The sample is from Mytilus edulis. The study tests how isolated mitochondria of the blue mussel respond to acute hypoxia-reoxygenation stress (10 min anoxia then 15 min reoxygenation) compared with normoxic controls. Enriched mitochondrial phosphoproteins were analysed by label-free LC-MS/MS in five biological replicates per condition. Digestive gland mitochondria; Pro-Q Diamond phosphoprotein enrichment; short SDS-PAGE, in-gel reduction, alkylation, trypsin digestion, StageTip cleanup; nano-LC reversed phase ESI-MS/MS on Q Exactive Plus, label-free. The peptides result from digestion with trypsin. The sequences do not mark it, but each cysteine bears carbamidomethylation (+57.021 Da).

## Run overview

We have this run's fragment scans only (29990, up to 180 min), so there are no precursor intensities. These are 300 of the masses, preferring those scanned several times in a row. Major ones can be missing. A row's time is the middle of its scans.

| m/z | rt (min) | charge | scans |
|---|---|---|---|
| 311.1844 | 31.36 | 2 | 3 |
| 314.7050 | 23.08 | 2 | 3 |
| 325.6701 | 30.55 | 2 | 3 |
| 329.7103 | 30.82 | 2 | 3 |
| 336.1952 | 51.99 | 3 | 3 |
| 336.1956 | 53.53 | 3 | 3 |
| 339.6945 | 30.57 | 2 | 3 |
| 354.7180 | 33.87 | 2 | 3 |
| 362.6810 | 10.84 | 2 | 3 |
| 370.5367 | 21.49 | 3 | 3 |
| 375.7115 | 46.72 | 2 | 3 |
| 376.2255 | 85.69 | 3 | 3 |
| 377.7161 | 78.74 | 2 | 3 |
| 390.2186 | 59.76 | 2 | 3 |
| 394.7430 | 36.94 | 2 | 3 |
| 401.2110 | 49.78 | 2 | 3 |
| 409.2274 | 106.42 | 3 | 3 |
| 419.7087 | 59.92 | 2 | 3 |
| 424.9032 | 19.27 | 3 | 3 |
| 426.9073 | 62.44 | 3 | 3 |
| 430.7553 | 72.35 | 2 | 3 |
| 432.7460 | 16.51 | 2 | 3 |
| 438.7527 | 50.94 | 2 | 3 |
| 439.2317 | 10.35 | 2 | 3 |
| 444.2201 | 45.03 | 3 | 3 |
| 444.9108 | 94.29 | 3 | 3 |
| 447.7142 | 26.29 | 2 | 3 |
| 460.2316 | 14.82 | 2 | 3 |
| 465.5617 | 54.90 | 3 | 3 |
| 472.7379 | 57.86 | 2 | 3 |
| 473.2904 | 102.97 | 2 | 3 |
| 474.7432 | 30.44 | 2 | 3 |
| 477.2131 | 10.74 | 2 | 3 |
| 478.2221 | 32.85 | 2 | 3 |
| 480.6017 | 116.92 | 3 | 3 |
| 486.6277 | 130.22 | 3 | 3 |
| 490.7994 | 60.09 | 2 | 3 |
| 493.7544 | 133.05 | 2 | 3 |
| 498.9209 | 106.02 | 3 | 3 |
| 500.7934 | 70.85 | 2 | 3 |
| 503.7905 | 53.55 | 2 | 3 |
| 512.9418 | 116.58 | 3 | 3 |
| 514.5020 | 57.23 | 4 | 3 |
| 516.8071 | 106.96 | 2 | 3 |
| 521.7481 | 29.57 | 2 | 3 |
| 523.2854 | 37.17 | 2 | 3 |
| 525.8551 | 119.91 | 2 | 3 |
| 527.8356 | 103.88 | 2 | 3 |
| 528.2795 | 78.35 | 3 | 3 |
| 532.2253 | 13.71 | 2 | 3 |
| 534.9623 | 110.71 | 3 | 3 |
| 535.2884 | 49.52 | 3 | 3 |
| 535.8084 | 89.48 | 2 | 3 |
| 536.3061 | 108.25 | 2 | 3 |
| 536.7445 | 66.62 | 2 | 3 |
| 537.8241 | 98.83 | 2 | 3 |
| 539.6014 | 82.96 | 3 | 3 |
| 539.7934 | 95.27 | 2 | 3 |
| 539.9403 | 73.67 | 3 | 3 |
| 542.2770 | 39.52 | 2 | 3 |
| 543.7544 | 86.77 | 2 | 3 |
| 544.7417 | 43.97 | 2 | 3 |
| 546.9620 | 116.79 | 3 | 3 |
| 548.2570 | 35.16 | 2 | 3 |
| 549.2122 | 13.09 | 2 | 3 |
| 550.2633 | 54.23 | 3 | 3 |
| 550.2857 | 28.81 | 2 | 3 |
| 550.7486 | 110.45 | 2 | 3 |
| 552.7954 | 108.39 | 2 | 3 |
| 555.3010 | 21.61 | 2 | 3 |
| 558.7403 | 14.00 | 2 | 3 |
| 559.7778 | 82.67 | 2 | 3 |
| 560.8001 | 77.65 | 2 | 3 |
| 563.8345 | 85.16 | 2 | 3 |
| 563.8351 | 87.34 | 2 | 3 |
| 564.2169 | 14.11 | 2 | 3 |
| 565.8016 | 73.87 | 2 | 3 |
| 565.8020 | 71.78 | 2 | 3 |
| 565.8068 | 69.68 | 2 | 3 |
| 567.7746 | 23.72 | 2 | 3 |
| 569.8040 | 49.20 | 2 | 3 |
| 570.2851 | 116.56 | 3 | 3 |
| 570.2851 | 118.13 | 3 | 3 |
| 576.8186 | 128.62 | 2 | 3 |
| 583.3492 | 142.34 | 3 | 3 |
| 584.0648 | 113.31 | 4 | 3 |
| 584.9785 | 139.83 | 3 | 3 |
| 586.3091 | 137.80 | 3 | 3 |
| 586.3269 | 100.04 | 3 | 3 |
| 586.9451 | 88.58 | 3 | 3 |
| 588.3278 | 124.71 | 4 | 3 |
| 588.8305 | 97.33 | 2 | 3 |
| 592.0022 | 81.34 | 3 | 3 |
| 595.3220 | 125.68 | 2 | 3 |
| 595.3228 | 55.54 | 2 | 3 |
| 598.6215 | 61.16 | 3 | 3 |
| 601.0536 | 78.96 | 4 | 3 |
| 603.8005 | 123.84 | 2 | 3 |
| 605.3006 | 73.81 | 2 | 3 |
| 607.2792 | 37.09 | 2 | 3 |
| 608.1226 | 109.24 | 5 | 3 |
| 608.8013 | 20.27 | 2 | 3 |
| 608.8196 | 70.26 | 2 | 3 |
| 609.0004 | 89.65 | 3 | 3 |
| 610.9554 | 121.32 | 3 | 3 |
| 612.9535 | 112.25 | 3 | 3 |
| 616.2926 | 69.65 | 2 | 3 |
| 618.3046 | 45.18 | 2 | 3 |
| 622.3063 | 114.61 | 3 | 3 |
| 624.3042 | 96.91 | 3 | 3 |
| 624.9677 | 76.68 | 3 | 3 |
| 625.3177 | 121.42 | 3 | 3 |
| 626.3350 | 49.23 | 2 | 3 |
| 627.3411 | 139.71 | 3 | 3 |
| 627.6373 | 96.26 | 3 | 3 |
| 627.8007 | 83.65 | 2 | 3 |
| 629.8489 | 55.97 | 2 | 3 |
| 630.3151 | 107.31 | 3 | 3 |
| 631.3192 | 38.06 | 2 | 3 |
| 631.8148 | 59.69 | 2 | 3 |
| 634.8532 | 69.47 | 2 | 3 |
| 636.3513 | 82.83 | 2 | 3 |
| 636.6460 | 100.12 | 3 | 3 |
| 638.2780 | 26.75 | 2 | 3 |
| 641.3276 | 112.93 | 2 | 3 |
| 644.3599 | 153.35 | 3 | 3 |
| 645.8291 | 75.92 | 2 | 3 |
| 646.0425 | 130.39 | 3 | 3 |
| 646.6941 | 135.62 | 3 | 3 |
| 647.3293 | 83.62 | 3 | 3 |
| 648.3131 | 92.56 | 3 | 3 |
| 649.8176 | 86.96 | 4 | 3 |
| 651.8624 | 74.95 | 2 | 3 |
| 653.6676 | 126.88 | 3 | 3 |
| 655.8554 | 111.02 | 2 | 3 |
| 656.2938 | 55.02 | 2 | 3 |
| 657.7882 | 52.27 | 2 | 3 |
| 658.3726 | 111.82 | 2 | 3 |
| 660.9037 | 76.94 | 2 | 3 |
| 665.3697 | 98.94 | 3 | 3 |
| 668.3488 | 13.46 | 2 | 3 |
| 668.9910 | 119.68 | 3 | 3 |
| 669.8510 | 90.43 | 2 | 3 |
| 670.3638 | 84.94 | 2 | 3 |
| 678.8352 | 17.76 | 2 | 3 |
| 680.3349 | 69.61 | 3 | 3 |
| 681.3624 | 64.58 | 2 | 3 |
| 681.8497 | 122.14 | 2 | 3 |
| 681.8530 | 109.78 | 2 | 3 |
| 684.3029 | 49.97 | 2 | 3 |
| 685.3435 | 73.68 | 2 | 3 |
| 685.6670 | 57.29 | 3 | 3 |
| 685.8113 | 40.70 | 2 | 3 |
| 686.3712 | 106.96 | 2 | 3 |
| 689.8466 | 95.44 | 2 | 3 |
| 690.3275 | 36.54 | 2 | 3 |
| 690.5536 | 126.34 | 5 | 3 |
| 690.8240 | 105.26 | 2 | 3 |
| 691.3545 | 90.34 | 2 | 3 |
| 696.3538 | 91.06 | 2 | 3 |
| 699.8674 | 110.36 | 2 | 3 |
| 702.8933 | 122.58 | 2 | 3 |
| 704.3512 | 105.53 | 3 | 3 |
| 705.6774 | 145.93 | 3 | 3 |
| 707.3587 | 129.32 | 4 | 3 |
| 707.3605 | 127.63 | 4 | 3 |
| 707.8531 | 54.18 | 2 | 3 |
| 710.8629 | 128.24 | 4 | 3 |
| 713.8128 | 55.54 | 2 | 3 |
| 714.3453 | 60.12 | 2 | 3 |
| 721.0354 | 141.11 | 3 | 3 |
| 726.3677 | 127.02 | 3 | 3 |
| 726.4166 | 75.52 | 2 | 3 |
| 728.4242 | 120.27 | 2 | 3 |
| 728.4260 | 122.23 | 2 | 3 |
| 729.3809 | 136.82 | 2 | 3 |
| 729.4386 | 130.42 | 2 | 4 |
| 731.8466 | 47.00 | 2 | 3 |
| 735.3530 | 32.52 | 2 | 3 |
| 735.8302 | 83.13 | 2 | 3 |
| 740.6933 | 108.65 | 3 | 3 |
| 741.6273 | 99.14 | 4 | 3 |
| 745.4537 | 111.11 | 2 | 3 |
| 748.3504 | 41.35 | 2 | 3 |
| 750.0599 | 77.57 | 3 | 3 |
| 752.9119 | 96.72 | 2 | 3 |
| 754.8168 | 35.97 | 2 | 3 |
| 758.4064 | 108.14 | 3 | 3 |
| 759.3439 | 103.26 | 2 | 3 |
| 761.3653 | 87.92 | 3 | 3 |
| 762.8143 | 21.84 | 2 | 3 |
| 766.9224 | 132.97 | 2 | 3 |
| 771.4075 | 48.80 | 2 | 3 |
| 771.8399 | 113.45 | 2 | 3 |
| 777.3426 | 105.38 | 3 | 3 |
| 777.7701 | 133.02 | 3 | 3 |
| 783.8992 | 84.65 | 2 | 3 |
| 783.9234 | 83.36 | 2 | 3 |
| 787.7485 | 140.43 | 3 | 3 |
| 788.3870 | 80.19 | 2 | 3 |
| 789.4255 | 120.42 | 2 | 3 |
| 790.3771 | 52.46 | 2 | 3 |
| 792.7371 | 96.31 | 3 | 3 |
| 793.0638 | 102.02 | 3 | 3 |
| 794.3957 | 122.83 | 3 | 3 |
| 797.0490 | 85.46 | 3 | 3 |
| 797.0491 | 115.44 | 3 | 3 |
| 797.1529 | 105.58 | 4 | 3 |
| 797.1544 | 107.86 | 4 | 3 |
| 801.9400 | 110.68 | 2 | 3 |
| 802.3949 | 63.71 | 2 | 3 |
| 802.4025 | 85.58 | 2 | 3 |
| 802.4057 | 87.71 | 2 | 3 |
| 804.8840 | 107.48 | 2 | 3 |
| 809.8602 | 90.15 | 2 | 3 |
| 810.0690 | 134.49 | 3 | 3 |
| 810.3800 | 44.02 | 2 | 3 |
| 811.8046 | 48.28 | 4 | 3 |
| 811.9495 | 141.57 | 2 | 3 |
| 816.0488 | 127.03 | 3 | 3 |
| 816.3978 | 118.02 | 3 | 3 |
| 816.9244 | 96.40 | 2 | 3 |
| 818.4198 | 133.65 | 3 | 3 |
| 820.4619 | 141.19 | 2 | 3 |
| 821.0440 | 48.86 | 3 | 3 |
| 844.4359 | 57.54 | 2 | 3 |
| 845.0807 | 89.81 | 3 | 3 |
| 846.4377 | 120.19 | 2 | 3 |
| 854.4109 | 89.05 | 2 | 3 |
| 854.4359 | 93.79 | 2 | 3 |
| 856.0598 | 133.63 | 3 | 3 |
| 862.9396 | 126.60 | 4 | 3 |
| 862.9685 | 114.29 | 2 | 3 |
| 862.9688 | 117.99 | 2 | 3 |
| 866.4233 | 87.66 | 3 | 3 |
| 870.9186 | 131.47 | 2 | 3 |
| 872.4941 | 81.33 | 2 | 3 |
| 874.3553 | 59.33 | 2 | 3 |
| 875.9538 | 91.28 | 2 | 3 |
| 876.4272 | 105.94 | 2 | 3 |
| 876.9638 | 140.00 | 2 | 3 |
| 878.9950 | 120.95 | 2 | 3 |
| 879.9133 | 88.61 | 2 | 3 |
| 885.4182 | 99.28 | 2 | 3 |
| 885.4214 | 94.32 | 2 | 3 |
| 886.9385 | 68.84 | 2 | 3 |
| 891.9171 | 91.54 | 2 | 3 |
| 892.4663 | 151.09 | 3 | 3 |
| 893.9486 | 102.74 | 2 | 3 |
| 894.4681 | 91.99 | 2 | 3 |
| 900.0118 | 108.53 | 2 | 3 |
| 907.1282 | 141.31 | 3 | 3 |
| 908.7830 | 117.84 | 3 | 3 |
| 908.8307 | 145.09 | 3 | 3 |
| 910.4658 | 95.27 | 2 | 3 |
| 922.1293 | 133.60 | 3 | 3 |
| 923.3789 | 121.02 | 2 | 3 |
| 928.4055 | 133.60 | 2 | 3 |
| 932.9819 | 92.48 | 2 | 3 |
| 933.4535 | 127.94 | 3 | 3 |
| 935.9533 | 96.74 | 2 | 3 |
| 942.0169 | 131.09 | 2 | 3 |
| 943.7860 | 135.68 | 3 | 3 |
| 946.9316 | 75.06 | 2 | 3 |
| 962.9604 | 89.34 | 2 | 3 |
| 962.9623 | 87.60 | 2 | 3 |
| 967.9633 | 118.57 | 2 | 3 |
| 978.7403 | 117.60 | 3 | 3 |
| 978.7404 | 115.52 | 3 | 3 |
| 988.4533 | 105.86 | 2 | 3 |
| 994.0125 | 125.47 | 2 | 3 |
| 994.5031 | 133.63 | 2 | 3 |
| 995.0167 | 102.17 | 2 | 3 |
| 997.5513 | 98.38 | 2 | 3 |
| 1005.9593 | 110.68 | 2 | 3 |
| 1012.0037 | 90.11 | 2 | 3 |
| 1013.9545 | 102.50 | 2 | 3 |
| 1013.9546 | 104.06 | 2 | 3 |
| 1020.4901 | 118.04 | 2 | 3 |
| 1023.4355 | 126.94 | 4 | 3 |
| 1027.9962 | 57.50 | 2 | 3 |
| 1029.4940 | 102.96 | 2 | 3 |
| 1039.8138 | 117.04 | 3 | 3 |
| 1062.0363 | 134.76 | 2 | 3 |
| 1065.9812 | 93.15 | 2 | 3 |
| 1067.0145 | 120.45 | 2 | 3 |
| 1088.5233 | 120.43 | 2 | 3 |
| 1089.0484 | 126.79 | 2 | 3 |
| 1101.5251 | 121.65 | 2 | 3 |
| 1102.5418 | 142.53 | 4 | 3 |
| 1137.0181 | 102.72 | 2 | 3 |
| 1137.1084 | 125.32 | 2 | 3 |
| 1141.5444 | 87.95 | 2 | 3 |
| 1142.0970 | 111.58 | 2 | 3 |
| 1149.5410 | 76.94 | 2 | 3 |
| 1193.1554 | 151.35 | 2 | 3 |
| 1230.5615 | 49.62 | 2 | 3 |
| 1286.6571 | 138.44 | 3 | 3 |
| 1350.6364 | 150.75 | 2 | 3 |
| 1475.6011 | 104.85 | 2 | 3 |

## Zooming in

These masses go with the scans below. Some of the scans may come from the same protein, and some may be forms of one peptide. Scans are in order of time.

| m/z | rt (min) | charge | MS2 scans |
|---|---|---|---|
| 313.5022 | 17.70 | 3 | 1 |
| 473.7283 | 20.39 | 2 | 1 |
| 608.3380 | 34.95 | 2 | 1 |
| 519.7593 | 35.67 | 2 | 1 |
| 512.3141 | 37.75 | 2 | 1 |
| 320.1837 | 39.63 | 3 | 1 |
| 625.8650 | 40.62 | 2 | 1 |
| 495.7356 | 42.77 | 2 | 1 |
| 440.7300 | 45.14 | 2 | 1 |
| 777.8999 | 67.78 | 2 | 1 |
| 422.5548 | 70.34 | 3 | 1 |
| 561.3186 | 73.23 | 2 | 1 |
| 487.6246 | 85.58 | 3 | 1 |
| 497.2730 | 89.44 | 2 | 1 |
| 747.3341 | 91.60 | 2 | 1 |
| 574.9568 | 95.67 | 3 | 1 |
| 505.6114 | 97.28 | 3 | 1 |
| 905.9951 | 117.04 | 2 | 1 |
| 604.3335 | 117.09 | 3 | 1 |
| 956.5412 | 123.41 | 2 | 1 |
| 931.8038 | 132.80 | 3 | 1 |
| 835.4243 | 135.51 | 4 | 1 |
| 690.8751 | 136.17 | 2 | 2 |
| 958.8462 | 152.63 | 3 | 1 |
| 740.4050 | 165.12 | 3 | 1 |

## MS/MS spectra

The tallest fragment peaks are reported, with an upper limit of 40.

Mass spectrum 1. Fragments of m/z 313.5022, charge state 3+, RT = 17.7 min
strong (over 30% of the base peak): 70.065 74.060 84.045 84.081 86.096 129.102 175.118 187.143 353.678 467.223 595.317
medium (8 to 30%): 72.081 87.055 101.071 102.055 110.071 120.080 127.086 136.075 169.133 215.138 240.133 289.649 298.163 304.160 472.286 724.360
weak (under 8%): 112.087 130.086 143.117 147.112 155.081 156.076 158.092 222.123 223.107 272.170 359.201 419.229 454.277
First choice: TLEKYER
Estimated confidence: 99%
Protein: ERF3 (MEDL_60514, A0A8S3URJ0)
Peak annotations:
175.118,y1
304.160,y2
467.223,y3
595.317,y4
298.163,y4^2+
724.360,y5
419.229,y6^2+
215.138,b2
158.092,y1-NH3
289.649,y4-NH3^2+
353.678,y5-H2O^2+
74.060,a1
187.143,a2
84.045,imm(E-H2O)
84.081,imm(K-NH3)
86.096,imm(L/I)
102.055,imm(E)
112.087,imm(R-NH3)
136.075,imm(Y)

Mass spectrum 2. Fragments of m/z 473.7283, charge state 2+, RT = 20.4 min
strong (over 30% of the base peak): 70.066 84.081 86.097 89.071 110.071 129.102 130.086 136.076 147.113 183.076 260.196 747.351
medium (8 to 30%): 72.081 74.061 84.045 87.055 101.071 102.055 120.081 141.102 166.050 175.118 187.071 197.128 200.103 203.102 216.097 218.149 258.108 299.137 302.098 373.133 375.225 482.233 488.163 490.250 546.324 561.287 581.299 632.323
First choice: AQDAADDIK
Estimated confidence: 99%
Protein: RDH12 (MEDL_23964, A0A8S3RU06)
Peak annotations:
147.113,y1
260.196,y2
375.225,y3
490.250,y4
561.287,y5
632.323,y6
747.351,y7
200.103,b2
129.102,y1-H2O
130.086,y1-NH3
183.076,b2-NH3
258.108,DAA internal
302.098,ADD internal
373.133,DAAD internal
84.045,imm(Q-NH3)
84.081,imm(K-NH3)
86.097,imm(L/I)
101.071,imm(Q)

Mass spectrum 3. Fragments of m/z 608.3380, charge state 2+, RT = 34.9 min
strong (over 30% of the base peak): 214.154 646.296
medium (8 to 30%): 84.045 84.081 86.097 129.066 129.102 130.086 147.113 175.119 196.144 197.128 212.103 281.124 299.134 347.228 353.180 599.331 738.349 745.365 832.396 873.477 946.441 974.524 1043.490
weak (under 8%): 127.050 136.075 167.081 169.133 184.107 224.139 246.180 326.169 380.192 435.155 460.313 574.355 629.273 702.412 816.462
First choice: QITGNQNITVK
Estimated confidence: 99%
Protein: RDH12 (MEDL_23964, A0A8S3RU06)
Peak annotations:
147.113,y1
246.180,y2
347.228,y3
460.313,y4
574.355,y5
702.412,y6
816.462,y7
873.477,y8
974.524,y9
129.102,y1-H2O
130.086,y1-NH3
224.139,b2-H2O
326.169,b3-NH3
738.349,b7-H2O
214.154,a2
599.331,precursor-H2O^2+
84.045,imm(Q-NH3)
84.081,imm(K-NH3)
86.097,imm(L/I)

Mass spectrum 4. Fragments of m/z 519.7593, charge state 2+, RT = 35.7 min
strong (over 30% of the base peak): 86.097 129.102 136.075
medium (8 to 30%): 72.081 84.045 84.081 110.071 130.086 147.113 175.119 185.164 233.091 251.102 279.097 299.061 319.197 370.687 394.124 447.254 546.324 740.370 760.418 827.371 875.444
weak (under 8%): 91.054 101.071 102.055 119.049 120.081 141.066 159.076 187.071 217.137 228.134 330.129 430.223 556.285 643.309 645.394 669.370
First choice: YDDVVQTAK
Estimated confidence: 99%
Protein: Methyltransferase FkbM domain-containing protein (MEDL_46342, A0A8S3TIX9)
Peak annotations:
147.113,y1
319.197,y3
447.254,y4
546.324,y5
645.394,y6
760.418,y7
875.444,y8
279.097,b2
394.124,b3
129.102,y1-H2O
130.086,y1-NH3
251.102,a2
228.134,VQ internal
330.129,DDV internal
72.081,imm(V)
84.045,imm(Q-NH3)
84.081,imm(K-NH3)
101.071,imm(Q)
136.075,imm(Y)

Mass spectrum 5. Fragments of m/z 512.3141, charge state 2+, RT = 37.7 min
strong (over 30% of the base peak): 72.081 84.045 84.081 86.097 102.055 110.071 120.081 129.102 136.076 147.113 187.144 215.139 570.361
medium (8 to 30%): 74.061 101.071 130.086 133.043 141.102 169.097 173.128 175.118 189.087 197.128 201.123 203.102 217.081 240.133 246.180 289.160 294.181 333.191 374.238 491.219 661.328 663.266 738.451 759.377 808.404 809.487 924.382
First choice: TIAPAPVVQK
Estimated confidence: 98%
Protein: MLX (MEDL_4603, A0A8S3PZK6)
Peak annotations:
147.113,y1
374.238,y3
570.361,y5
738.451,y7
809.487,y8
215.139,b2
129.102,y1-H2O
130.086,y1-NH3
197.128,b2-H2O
74.061,a1
187.144,a2
240.133,APA internal
72.081,imm(V)
84.045,imm(Q-NH3)
84.081,imm(K-NH3)
86.097,imm(L/I)
101.071,imm(Q)

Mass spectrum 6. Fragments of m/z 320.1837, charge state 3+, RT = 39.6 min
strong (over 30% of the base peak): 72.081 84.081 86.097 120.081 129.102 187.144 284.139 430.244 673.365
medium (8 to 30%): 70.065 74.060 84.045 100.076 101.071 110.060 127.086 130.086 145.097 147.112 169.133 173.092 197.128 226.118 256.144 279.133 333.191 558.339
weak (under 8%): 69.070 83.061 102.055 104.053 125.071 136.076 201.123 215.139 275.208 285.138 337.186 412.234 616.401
First choice: ATIDKPWK
Estimated confidence: 99%
Protein: Arrestin C-terminal-like domain-containing protein (MEDL_52309, A0A8S3UBC4)
Peak annotations:
147.112,y1
74.060,y1^2+
333.191,y2
430.244,y3
558.339,y4
673.365,y5
337.186,y5^2+
173.092,b2
129.102,y1-H2O
130.086,y1-NH3
412.234,y3-H2O
256.144,b5-H2O^2+
145.097,a2
187.144,TI-CO internal
197.128,TI-H2O internal
215.139,TI internal
284.139,PW internal
70.065,imm(P)
84.081,imm(K-NH3)
86.097,imm(L/I)

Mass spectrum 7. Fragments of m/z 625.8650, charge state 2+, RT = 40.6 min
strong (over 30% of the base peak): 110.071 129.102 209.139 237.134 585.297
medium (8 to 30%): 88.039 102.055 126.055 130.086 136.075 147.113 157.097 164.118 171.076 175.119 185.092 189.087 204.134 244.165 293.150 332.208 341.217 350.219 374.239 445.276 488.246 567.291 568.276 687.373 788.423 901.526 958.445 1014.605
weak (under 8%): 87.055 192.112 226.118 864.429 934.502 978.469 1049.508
First choice: HVIITGANAGIGK
Estimated confidence: 99%
Protein: RDH12 (MEDL_23964, A0A8S3RU06)
Peak annotations:
147.113,y1
204.134,y2
374.239,y4
445.276,y5
687.373,y8
788.423,y9
1014.605,y11
237.134,b2
350.219,b3
934.502,b10
129.102,y1-H2O
130.086,y1-NH3
332.208,b3-H2O
209.139,a2
87.055,imm(N)
110.071,imm(H)

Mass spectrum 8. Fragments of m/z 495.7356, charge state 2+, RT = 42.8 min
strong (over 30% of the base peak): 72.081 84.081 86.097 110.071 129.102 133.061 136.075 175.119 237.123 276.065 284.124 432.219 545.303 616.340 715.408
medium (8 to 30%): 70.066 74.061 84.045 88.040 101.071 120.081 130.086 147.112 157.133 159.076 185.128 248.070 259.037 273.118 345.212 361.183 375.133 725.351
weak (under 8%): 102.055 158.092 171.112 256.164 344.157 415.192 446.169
First choice: DCVAIAADR
Estimated confidence: 99%
Protein: Proteasome subunit beta (MEDL_2024, A0A8S3PRZ5)
Peak annotations:
175.119,y1
361.183,y3
432.219,y4
545.303,y5
616.340,y6
715.408,y7
276.065,b2
375.133,b3
446.169,b4
158.092,y1-NH3
273.118,y2-NH3
344.157,y3-NH3
415.192,y4-NH3
88.040,a1
248.070,a2
157.133,AI-CO internal
171.112,VA internal
185.128,AI internal
256.164,AIA internal
72.081,imm(V)
86.097,imm(L/I)

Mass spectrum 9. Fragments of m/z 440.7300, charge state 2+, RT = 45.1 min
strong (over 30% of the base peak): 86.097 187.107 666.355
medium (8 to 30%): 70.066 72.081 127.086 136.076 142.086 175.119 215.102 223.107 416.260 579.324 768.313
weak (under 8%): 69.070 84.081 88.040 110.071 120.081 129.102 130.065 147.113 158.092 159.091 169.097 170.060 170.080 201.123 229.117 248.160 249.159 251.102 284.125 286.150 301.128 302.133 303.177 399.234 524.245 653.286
First choice: DVSYIQR
Estimated confidence: 98%
Protein: HLCS (MEDL_61781, A0A8S3V5V8)
Peak annotations:
175.119,y1
303.177,y2
416.260,y3
579.324,y4
666.355,y5
215.102,b2
302.133,b3
158.092,y1-NH3
286.150,y2-NH3
399.234,y3-NH3
284.125,b3-H2O
88.040,a1
187.107,a2
223.107,SY-CO internal
251.102,SY internal
72.081,imm(V)
86.097,imm(L/I)
136.076,imm(Y)

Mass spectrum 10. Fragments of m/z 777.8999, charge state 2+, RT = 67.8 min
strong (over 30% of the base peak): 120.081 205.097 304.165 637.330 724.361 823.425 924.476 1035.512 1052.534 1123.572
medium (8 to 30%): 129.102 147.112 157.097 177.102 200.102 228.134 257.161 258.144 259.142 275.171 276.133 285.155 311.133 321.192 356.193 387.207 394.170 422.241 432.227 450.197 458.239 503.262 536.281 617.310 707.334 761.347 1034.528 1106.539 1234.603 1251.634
First choice: FGVQAQTVSTNFQK
Estimated confidence: 99%
Protein: Proteasome subunit beta (MEDL_2024, A0A8S3PRZ5)
Peak annotations:
147.112,y1
275.171,y2
422.241,y3
536.281,y4
637.330,y5
724.361,y6
823.425,y7
924.476,y8
1052.534,y9
1123.572,y10
1251.634,y11
205.097,b2
304.165,b3
432.227,b4
503.262,b5
129.102,y1-H2O
257.161,y2-H2O
258.144,y2-NH3
707.334,y6-NH3
1034.528,y9-H2O
1035.512,y9-NH3
1106.539,y10-NH3
1234.603,y11-NH3
617.310,y11-H2O^2+
177.102,a2
157.097,GV internal
200.102,QA internal
228.134,VQ internal
276.133,FQ internal
285.155,GVQ internal
356.193,GVQA internal
450.197,STNF internal
120.081,imm(F)

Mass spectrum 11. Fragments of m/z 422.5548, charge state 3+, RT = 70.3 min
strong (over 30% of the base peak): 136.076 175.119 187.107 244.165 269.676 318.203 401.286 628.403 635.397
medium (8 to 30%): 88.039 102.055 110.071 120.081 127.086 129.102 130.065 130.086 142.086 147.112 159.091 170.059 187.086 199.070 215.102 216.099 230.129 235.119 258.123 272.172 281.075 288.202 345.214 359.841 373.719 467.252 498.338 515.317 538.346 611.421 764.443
First choice: NEAWEPHLIR at M+1
Estimated confidence: 99%
Protein: Methyltransferase FkbM domain-containing protein (MEDL_46342, A0A8S3TIX9)
Peak annotations:
175.119,y1
288.202,y2
401.286,y3
538.346,y4
269.676,y4^2+
635.397,y5
318.203,y5^2+
764.443,y6
373.719,y6-H2O^2+
467.252,y7-NH3^2+
216.099,a2
230.129,AW-CO internal
235.119,PH internal
258.123,AW internal
102.055,imm(E)
110.071,imm(H)
159.091,imm(W)

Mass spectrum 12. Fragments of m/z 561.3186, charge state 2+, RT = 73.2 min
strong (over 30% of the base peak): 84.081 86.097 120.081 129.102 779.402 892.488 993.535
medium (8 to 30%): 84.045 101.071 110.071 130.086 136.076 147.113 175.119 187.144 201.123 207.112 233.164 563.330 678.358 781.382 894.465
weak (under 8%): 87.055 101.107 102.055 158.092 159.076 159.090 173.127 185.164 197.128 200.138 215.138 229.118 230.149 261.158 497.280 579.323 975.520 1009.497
First choice: KTITDIFQR
Estimated confidence: 99%
Protein: HLCS (MEDL_61781, A0A8S3V5V8)
Peak annotations:
175.119,y1
563.330,y4
678.358,y5
779.402,y6
892.488,y7
993.535,y8
230.149,b2
158.092,y1-NH3
975.520,y8-H2O
101.107,a1
187.144,TI-CO internal
197.128,TI-H2O internal
215.138,TI internal
233.164,IF-CO internal
261.158,IF internal
84.045,imm(Q-NH3)
84.081,imm(K-NH3)
86.097,imm(L/I)
101.071,imm(Q)
120.081,imm(F)
Likely also present: LDISDEFKR (2+, m/z 561.79): b2 229.118, y4 579.323, y6 781.382, y7 894.465, y8 1009.497

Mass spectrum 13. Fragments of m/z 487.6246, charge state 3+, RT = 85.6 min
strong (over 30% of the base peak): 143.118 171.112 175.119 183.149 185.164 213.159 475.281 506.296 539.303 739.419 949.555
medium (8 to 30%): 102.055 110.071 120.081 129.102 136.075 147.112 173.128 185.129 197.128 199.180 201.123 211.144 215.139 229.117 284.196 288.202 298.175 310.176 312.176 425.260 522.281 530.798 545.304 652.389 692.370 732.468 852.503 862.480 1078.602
First choice: VLAVEPLSINLHR
Estimated confidence: 99%
Protein: Methyltransferase FkbM domain-containing protein (MEDL_46342, A0A8S3TIX9)
Peak annotations:
175.119,y1
312.176,y2
425.260,y3
539.303,y4
652.389,y5
739.419,y6
852.503,y7
949.555,y8
475.281,y8^2+
1078.602,y9
213.159,b2
284.196,b3
522.281,y4-NH3
530.798,y9-H2O^2+
185.164,a2
143.118,AV-CO internal
171.112,AV internal
173.128,LS-CO internal
183.149,PL-CO internal
185.129,LA internal
201.123,LS internal
211.144,PL internal
229.117,VE internal
298.175,PLS internal
102.055,imm(E)
110.071,imm(H)

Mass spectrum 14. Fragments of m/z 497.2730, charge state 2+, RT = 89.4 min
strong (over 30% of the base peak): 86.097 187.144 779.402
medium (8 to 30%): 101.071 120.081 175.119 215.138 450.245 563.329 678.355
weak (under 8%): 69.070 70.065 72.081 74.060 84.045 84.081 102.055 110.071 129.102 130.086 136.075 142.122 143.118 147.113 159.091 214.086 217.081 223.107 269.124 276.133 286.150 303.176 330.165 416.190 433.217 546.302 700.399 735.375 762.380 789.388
Compared with scan 12, the neutral mass is about 128.09 Da lighter. Recurring here: that scan's y1, y4, y5 and y6.
First choice: TITDIFQR
Estimated confidence: 99%
Protein: HLCS (MEDL_61781, A0A8S3V5V8)
Peak annotations:
175.119,y1
303.176,y2
450.245,y3
563.329,y4
678.355,y5
779.402,y6
215.138,b2
286.150,y2-NH3
433.217,y3-NH3
546.302,y4-NH3
762.380,y6-NH3
74.060,a1
187.144,a2
217.081,TD internal
276.133,FQ internal
330.165,ITD internal
84.045,imm(Q-NH3)
86.097,imm(L/I)
101.071,imm(Q)
120.081,imm(F)

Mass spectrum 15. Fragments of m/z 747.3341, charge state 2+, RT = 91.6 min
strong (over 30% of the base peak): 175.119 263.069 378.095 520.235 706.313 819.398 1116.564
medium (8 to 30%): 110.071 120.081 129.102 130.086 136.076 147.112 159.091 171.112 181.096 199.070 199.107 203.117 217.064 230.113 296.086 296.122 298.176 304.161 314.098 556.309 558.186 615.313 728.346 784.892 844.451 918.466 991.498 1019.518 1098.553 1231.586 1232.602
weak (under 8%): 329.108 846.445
First choice: M(ox)DDPTVLWSEER
Estimated confidence: 99%
Protein: ERF3 (MEDL_60514, A0A8S3URJ0)
Peak annotations:
175.119,y1
304.161,y2
520.235,y4
706.313,y5
819.398,y6
918.466,y7
1019.518,y8
1116.564,y9
1231.586,y10
263.069,b2
378.095,b3
1098.553,y9-H2O
199.070,b2-CH4SO
314.098,b3-CH4SO
558.186,b5-H2O
171.112,PT-CO internal
181.096,PT-H2O internal
199.107,PT internal
298.176,PTV internal
159.091,imm(W)

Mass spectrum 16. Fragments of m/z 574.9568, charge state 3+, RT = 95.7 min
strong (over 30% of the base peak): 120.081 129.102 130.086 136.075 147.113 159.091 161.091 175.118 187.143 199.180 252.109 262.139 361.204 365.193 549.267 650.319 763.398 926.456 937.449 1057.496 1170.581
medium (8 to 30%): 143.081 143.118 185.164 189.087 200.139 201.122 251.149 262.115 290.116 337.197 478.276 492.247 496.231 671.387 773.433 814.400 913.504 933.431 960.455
First choice: STIGGHLMYLTGMVDK
Estimated confidence: 99%
Protein: ERF3 (MEDL_60514, A0A8S3URJ0)
Peak annotations:
147.113,y1
262.139,y2
361.204,y3
492.247,y4
549.267,y5
650.319,y6
763.398,y7
926.456,y8
1057.496,y9
1170.581,y10
189.087,b2
960.455,b9
129.102,y1-H2O
130.086,y1-NH3
161.091,a2
251.149,HL internal
252.109,GGH internal
290.116,TGM internal
365.193,IGGH internal
136.075,imm(Y)

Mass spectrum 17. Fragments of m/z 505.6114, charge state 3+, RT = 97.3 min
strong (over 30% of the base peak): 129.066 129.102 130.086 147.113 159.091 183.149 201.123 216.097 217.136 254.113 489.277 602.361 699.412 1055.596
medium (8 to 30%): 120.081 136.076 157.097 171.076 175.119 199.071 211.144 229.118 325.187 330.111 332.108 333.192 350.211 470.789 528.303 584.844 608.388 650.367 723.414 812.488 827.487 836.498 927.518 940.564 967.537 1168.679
First choice: TNMLDLGRPIAWK
Estimated confidence: 99%
Protein: HLCS (MEDL_61781, A0A8S3V5V8)
Peak annotations:
147.113,y1
333.192,y2
827.487,y7
940.564,y8
470.789,y8^2+
1055.596,y9
528.303,y9^2+
1168.679,y10
584.844,y10^2+
650.367,y11^2+
216.097,b2
129.102,y1-H2O
130.086,y1-NH3
199.071,b2-NH3
330.111,b3-NH3
183.149,PI-CO internal
201.123,LD-CO internal
211.144,PI internal
229.118,LD internal
159.091,imm(W)

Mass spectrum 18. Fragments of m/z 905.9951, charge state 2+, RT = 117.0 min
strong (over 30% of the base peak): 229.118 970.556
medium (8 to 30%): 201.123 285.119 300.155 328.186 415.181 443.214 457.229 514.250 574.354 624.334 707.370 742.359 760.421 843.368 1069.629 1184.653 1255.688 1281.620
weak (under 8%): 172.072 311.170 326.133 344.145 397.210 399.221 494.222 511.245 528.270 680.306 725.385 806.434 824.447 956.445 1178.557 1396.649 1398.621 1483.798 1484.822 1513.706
First choice: VEVDLADVPIGENLTVK
Estimated confidence: 99%
Protein: Cytochrome b-c1 complex subunit Rieske, mitochondrial (MEDL_60167, A0A8S3V1V5)
Peak annotations:
574.354,y5
760.421,y7
970.556,y9
1069.629,y10
1184.653,y11
1255.688,y12
1483.798,y14
229.118,b2
328.186,b3
443.214,b4
742.359,b7
201.123,a2
300.155,DLA internal
326.133,EVD-H2O internal
344.145,EVD internal
397.210,PIGE internal
399.221,VDLA internal
415.181,DLAD internal
457.229,EVDL internal
624.334,PIGENL internal

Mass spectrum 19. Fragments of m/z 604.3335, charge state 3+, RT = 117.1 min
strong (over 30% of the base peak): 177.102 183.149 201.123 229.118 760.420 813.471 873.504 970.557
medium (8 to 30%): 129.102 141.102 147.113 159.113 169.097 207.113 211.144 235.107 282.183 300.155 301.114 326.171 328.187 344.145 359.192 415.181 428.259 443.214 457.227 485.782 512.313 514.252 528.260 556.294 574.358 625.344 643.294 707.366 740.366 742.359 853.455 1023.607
Same neutral mass as scan 18, at another charge and at about the same time. Recurring here: that scan's b2, b3, b4, b7, y5, y7 and y9.
First choice: VEVDLADVPIGENLTVK
Estimated confidence: 99%
Protein: Cytochrome b-c1 complex subunit Rieske, mitochondrial (MEDL_60167, A0A8S3V1V5)
Peak annotations:
147.113,y1
574.358,y5
760.420,y7
873.504,y8
970.557,y9
485.782,y9^2+
229.118,b2
328.187,b3
443.214,b4
556.294,b5
742.359,b7
129.102,y1-H2O
201.123,a2
183.149,PI-CO internal
211.144,PI internal
300.155,DLA internal
301.114,GEN internal
344.145,EVD internal
415.181,DLAD internal
457.227,EVDL internal

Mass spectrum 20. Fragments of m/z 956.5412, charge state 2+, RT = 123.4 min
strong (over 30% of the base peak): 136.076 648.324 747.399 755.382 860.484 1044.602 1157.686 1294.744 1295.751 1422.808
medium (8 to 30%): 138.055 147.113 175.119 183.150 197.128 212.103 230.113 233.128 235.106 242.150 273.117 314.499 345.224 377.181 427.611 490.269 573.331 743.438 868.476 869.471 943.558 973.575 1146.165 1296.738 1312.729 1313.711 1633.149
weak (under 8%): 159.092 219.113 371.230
First choice: AASFLQHLTSLAVVEGIR
Estimated confidence: 99%
Protein: HLCS (MEDL_61781, A0A8S3V5V8)
Peak annotations:
175.119,y1
345.224,y3
573.331,y5
743.438,y7
943.558,y9
1044.602,y10
1157.686,y11
1294.744,y12
1422.808,y13
230.113,b3
377.181,b4
490.269,b5
755.382,b7
868.476,b8
869.471,b17^2+
212.103,b3-H2O
860.484,b17-H2O^2+
235.106,SF internal
242.150,LQ internal
371.230,SLAV internal
1295.751,y12 M+1

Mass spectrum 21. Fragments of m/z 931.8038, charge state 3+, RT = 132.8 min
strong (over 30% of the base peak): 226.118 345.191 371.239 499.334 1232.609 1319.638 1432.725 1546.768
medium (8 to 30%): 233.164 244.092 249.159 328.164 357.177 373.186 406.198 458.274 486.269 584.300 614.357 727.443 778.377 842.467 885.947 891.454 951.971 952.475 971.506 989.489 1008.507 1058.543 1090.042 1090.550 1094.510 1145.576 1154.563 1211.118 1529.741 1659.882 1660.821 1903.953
First choice: GPAFIEYIDQLNLSSSSEDIDKPVR
Estimated confidence: 99%
Protein: ERF3 (MEDL_60514, A0A8S3URJ0)
Peak annotations:
371.239,y3
499.334,y4
614.357,y5
727.443,y6
842.467,y7
971.506,y8
1058.543,y9
1145.576,y10
1232.609,y11
1319.638,y12
1432.725,y13
1546.768,y14
951.971,y17^2+
1008.507,y18^2+
1090.042,y19^2+
1154.563,y20^2+
226.118,b3
373.186,b4
486.269,b5
778.377,b7
891.454,b8
1529.741,y14-NH3
885.947,y16-NH3^2+
345.191,a4
458.274,a5
244.092,DQ internal
357.177,IDQ internal
406.198,IEY internal
952.475,y17^2+ M+1
1090.550,y19^2+ M+1

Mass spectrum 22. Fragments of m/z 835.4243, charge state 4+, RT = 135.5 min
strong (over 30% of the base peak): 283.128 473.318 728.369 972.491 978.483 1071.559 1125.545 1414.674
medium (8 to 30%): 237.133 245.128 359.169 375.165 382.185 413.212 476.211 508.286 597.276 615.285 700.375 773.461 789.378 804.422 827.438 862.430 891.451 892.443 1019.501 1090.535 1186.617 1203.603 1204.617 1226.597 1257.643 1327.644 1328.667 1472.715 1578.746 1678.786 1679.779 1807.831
First choice: QDQLAIARMEVNGGLICLETFKDFPQMGR at M+1
Estimated confidence: 45%
Close rivals: QDQLAIARMEVN(deam)GGLICLETFKDFPQMGR (confidence 10%); anything else (confidence 45%)
The extra dalton could be deamidation or an isotope peak.
Protein: ERF3 (MEDL_60514, A0A8S3URJ0), if the peptide is right
Peak annotations, taking the likeliest candidate:
978.483,y8
1125.545,y9
1226.597,y10
862.430,y14-H2O^2+

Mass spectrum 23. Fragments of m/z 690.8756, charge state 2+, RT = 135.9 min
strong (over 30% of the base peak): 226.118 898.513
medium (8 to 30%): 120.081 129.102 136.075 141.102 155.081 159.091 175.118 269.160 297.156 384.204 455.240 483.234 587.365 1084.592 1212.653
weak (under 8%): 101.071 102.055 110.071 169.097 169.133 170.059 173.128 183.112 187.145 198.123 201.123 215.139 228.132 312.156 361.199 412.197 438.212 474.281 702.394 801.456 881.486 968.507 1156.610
First choice: APGAWPVDILWR
Estimated confidence: 99%
Protein: Methyltransferase FkbM domain-containing protein (MEDL_46342, A0A8S3TIX9)
Peak annotations:
175.118,y1
361.199,y2
474.281,y3
587.365,y4
702.394,y5
801.456,y6
898.513,y7
1084.592,y8
1212.653,y10
169.097,b2
226.118,b3
297.156,b4
483.234,b5
881.486,y7-NH3
141.102,a2
198.123,a3
269.160,a4
455.240,a5
155.081,PG internal
312.156,PVD internal
412.197,PGAW internal
159.091,imm(W)

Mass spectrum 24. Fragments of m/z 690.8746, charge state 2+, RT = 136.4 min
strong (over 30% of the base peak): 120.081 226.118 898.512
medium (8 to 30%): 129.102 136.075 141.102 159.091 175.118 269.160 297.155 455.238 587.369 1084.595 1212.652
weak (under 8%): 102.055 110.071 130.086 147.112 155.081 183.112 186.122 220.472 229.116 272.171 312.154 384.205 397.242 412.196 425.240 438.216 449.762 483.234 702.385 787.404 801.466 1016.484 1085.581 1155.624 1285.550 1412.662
The same precursor as scan 23. The peaks in common include scan 23's b5, y1, y4, y5, y6, y7, y8 and y10.
First choice: APGAWPVDILWR
Estimated confidence: 99%
Protein: Methyltransferase FkbM domain-containing protein (MEDL_46342, A0A8S3TIX9)
Peak annotations:
175.118,y1
587.369,y4
702.385,y5
801.466,y6
898.512,y7
449.762,y7^2+
1084.595,y8
1155.624,y9
1212.652,y10
226.118,b3
297.155,b4
483.234,b5
141.102,a2
269.160,a4
455.238,a5
155.081,PG internal
229.116,DI internal
312.154,PVD internal
412.196,PGAW internal
425.240,PVDI internal
159.091,imm(W)

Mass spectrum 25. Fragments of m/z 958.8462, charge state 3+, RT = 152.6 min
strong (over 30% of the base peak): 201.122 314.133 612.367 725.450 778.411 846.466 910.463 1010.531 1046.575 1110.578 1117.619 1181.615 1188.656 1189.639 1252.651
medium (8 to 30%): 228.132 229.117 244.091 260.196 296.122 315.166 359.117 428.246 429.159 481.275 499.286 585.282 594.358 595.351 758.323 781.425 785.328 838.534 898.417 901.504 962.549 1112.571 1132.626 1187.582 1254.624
First choice: no confident match

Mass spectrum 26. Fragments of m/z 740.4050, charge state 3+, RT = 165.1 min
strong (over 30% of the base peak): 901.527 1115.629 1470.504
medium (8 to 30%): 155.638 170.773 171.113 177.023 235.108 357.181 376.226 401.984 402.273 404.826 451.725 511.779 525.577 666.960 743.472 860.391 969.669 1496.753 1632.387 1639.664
First choice: SFVQDLMGIIDVSADILALAK
Estimated confidence: 90%
Protein: Cytochrome b-c1 complex subunit Rieske, mitochondrial (MEDL_60167, A0A8S3V1V5)
Peak annotations:
402.273,y4
743.472,y7
901.527,y9
1115.629,y11
235.108,b2
860.391,b8-H2O

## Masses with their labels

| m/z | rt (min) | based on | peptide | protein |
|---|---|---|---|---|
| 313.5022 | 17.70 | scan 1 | TLEKYER | ERF3 (A0A8S3URJ0) |
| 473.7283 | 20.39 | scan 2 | AQDAADDIK | RDH12 (A0A8S3RU06) |
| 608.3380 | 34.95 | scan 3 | QITGNQNITVK | RDH12 (A0A8S3RU06) |
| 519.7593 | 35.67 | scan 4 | YDDVVQTAK | Methyltransferase FkbM domain-containing protein (A0A8S3TIX9) |
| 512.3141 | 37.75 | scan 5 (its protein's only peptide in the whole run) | TIAPAPVVQK | MLX (A0A8S3PZK6) (rests on one peptide) |
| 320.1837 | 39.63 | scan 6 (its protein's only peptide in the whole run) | ATIDKPWK | Arrestin C-terminal-like domain-containing protein (A0A8S3UBC4) (rests on one peptide) |
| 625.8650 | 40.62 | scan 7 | HVIITGANAGIGK | RDH12 (A0A8S3RU06) |
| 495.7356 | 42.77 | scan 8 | DCVAIAADR | Proteasome subunit beta (A0A8S3PRZ5) |
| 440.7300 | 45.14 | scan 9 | DVSYIQR | HLCS (A0A8S3V5V8) |
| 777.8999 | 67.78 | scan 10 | FGVQAQTVSTNFQK | Proteasome subunit beta (A0A8S3PRZ5) |
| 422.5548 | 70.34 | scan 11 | NEAWEPHLIR at M+1 | Methyltransferase FkbM domain-containing protein (A0A8S3TIX9) |
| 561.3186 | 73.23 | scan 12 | KTITDIFQR | HLCS (A0A8S3V5V8) |
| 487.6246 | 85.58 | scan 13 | VLAVEPLSINLHR | Methyltransferase FkbM domain-containing protein (A0A8S3TIX9) |
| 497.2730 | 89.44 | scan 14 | TITDIFQR | HLCS (A0A8S3V5V8) |
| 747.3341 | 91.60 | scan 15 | M(ox)DDPTVLWSEER | ERF3 (A0A8S3URJ0) |
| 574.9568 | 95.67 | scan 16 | STIGGHLMYLTGMVDK | ERF3 (A0A8S3URJ0) |
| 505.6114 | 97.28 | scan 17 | TNMLDLGRPIAWK | HLCS (A0A8S3V5V8) |
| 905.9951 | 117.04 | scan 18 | VEVDLADVPIGENLTVK | Cytochrome b-c1 complex subunit Rieske, mitochondrial (A0A8S3V1V5) |
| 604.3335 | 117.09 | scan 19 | VEVDLADVPIGENLTVK | Cytochrome b-c1 complex subunit Rieske, mitochondrial (A0A8S3V1V5) |
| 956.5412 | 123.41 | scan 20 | AASFLQHLTSLAVVEGIR | HLCS (A0A8S3V5V8) |
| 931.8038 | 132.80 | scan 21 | GPAFIEYIDQLNLSSSSEDIDKPVR | ERF3 (A0A8S3URJ0) |
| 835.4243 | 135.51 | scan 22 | QDQLAIARMEVNGGLICLETFKDFPQMGR at M+1 (only a guess) | ERF3 (A0A8S3URJ0), if the peptide is right |
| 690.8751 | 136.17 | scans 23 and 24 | APGAWPVDILWR | Methyltransferase FkbM domain-containing protein (A0A8S3TIX9) |
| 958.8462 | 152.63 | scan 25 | unknown | - |
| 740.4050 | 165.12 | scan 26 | SFVQDLMGIIDVSADILALAK | Cytochrome b-c1 complex subunit Rieske, mitochondrial (A0A8S3V1V5) |

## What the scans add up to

- Scans 1, 15, 16 and 21: 4 peptides of ERF3 (MEDL_60514, A0A8S3URJ0). These scans cover residues 173-188, 190-196, 307-318 and 368-392 of its 586 residues. Scan 22 may belong here too.
- Scans 2, 3 and 7: 3 peptides of RDH12 (MEDL_23964, A0A8S3RU06). These scans cover residues 54-66 and 89-108 of its 329 residues.
- Scans 4, 11, 13, 23 and 24: 4 peptides of Methyltransferase FkbM domain-containing protein (MEDL_46342, A0A8S3TIX9). These scans cover residues 369-380, 809-821, 1152-1161 and 1268-1276 of its 1669 residues.
- Scans 8 and 10: 2 peptides of Proteasome subunit beta (MEDL_2024, A0A8S3PRZ5). These scans cover residues 18-26 and 28-41 of its 205 residues.
- Scans 9, 12, 14, 17 and 20: 5 peptides of HLCS (MEDL_61781, A0A8S3V5V8). These scans cover residues 27-35, 56-62, 131-143 and 581-598 of its 668 residues.
- Scans 18, 19 and 26: 2 peptides of Cytochrome b-c1 complex subunit Rieske, mitochondrial (MEDL_60167, A0A8S3V1V5). These scans cover residues 126-163 of its 269 residues.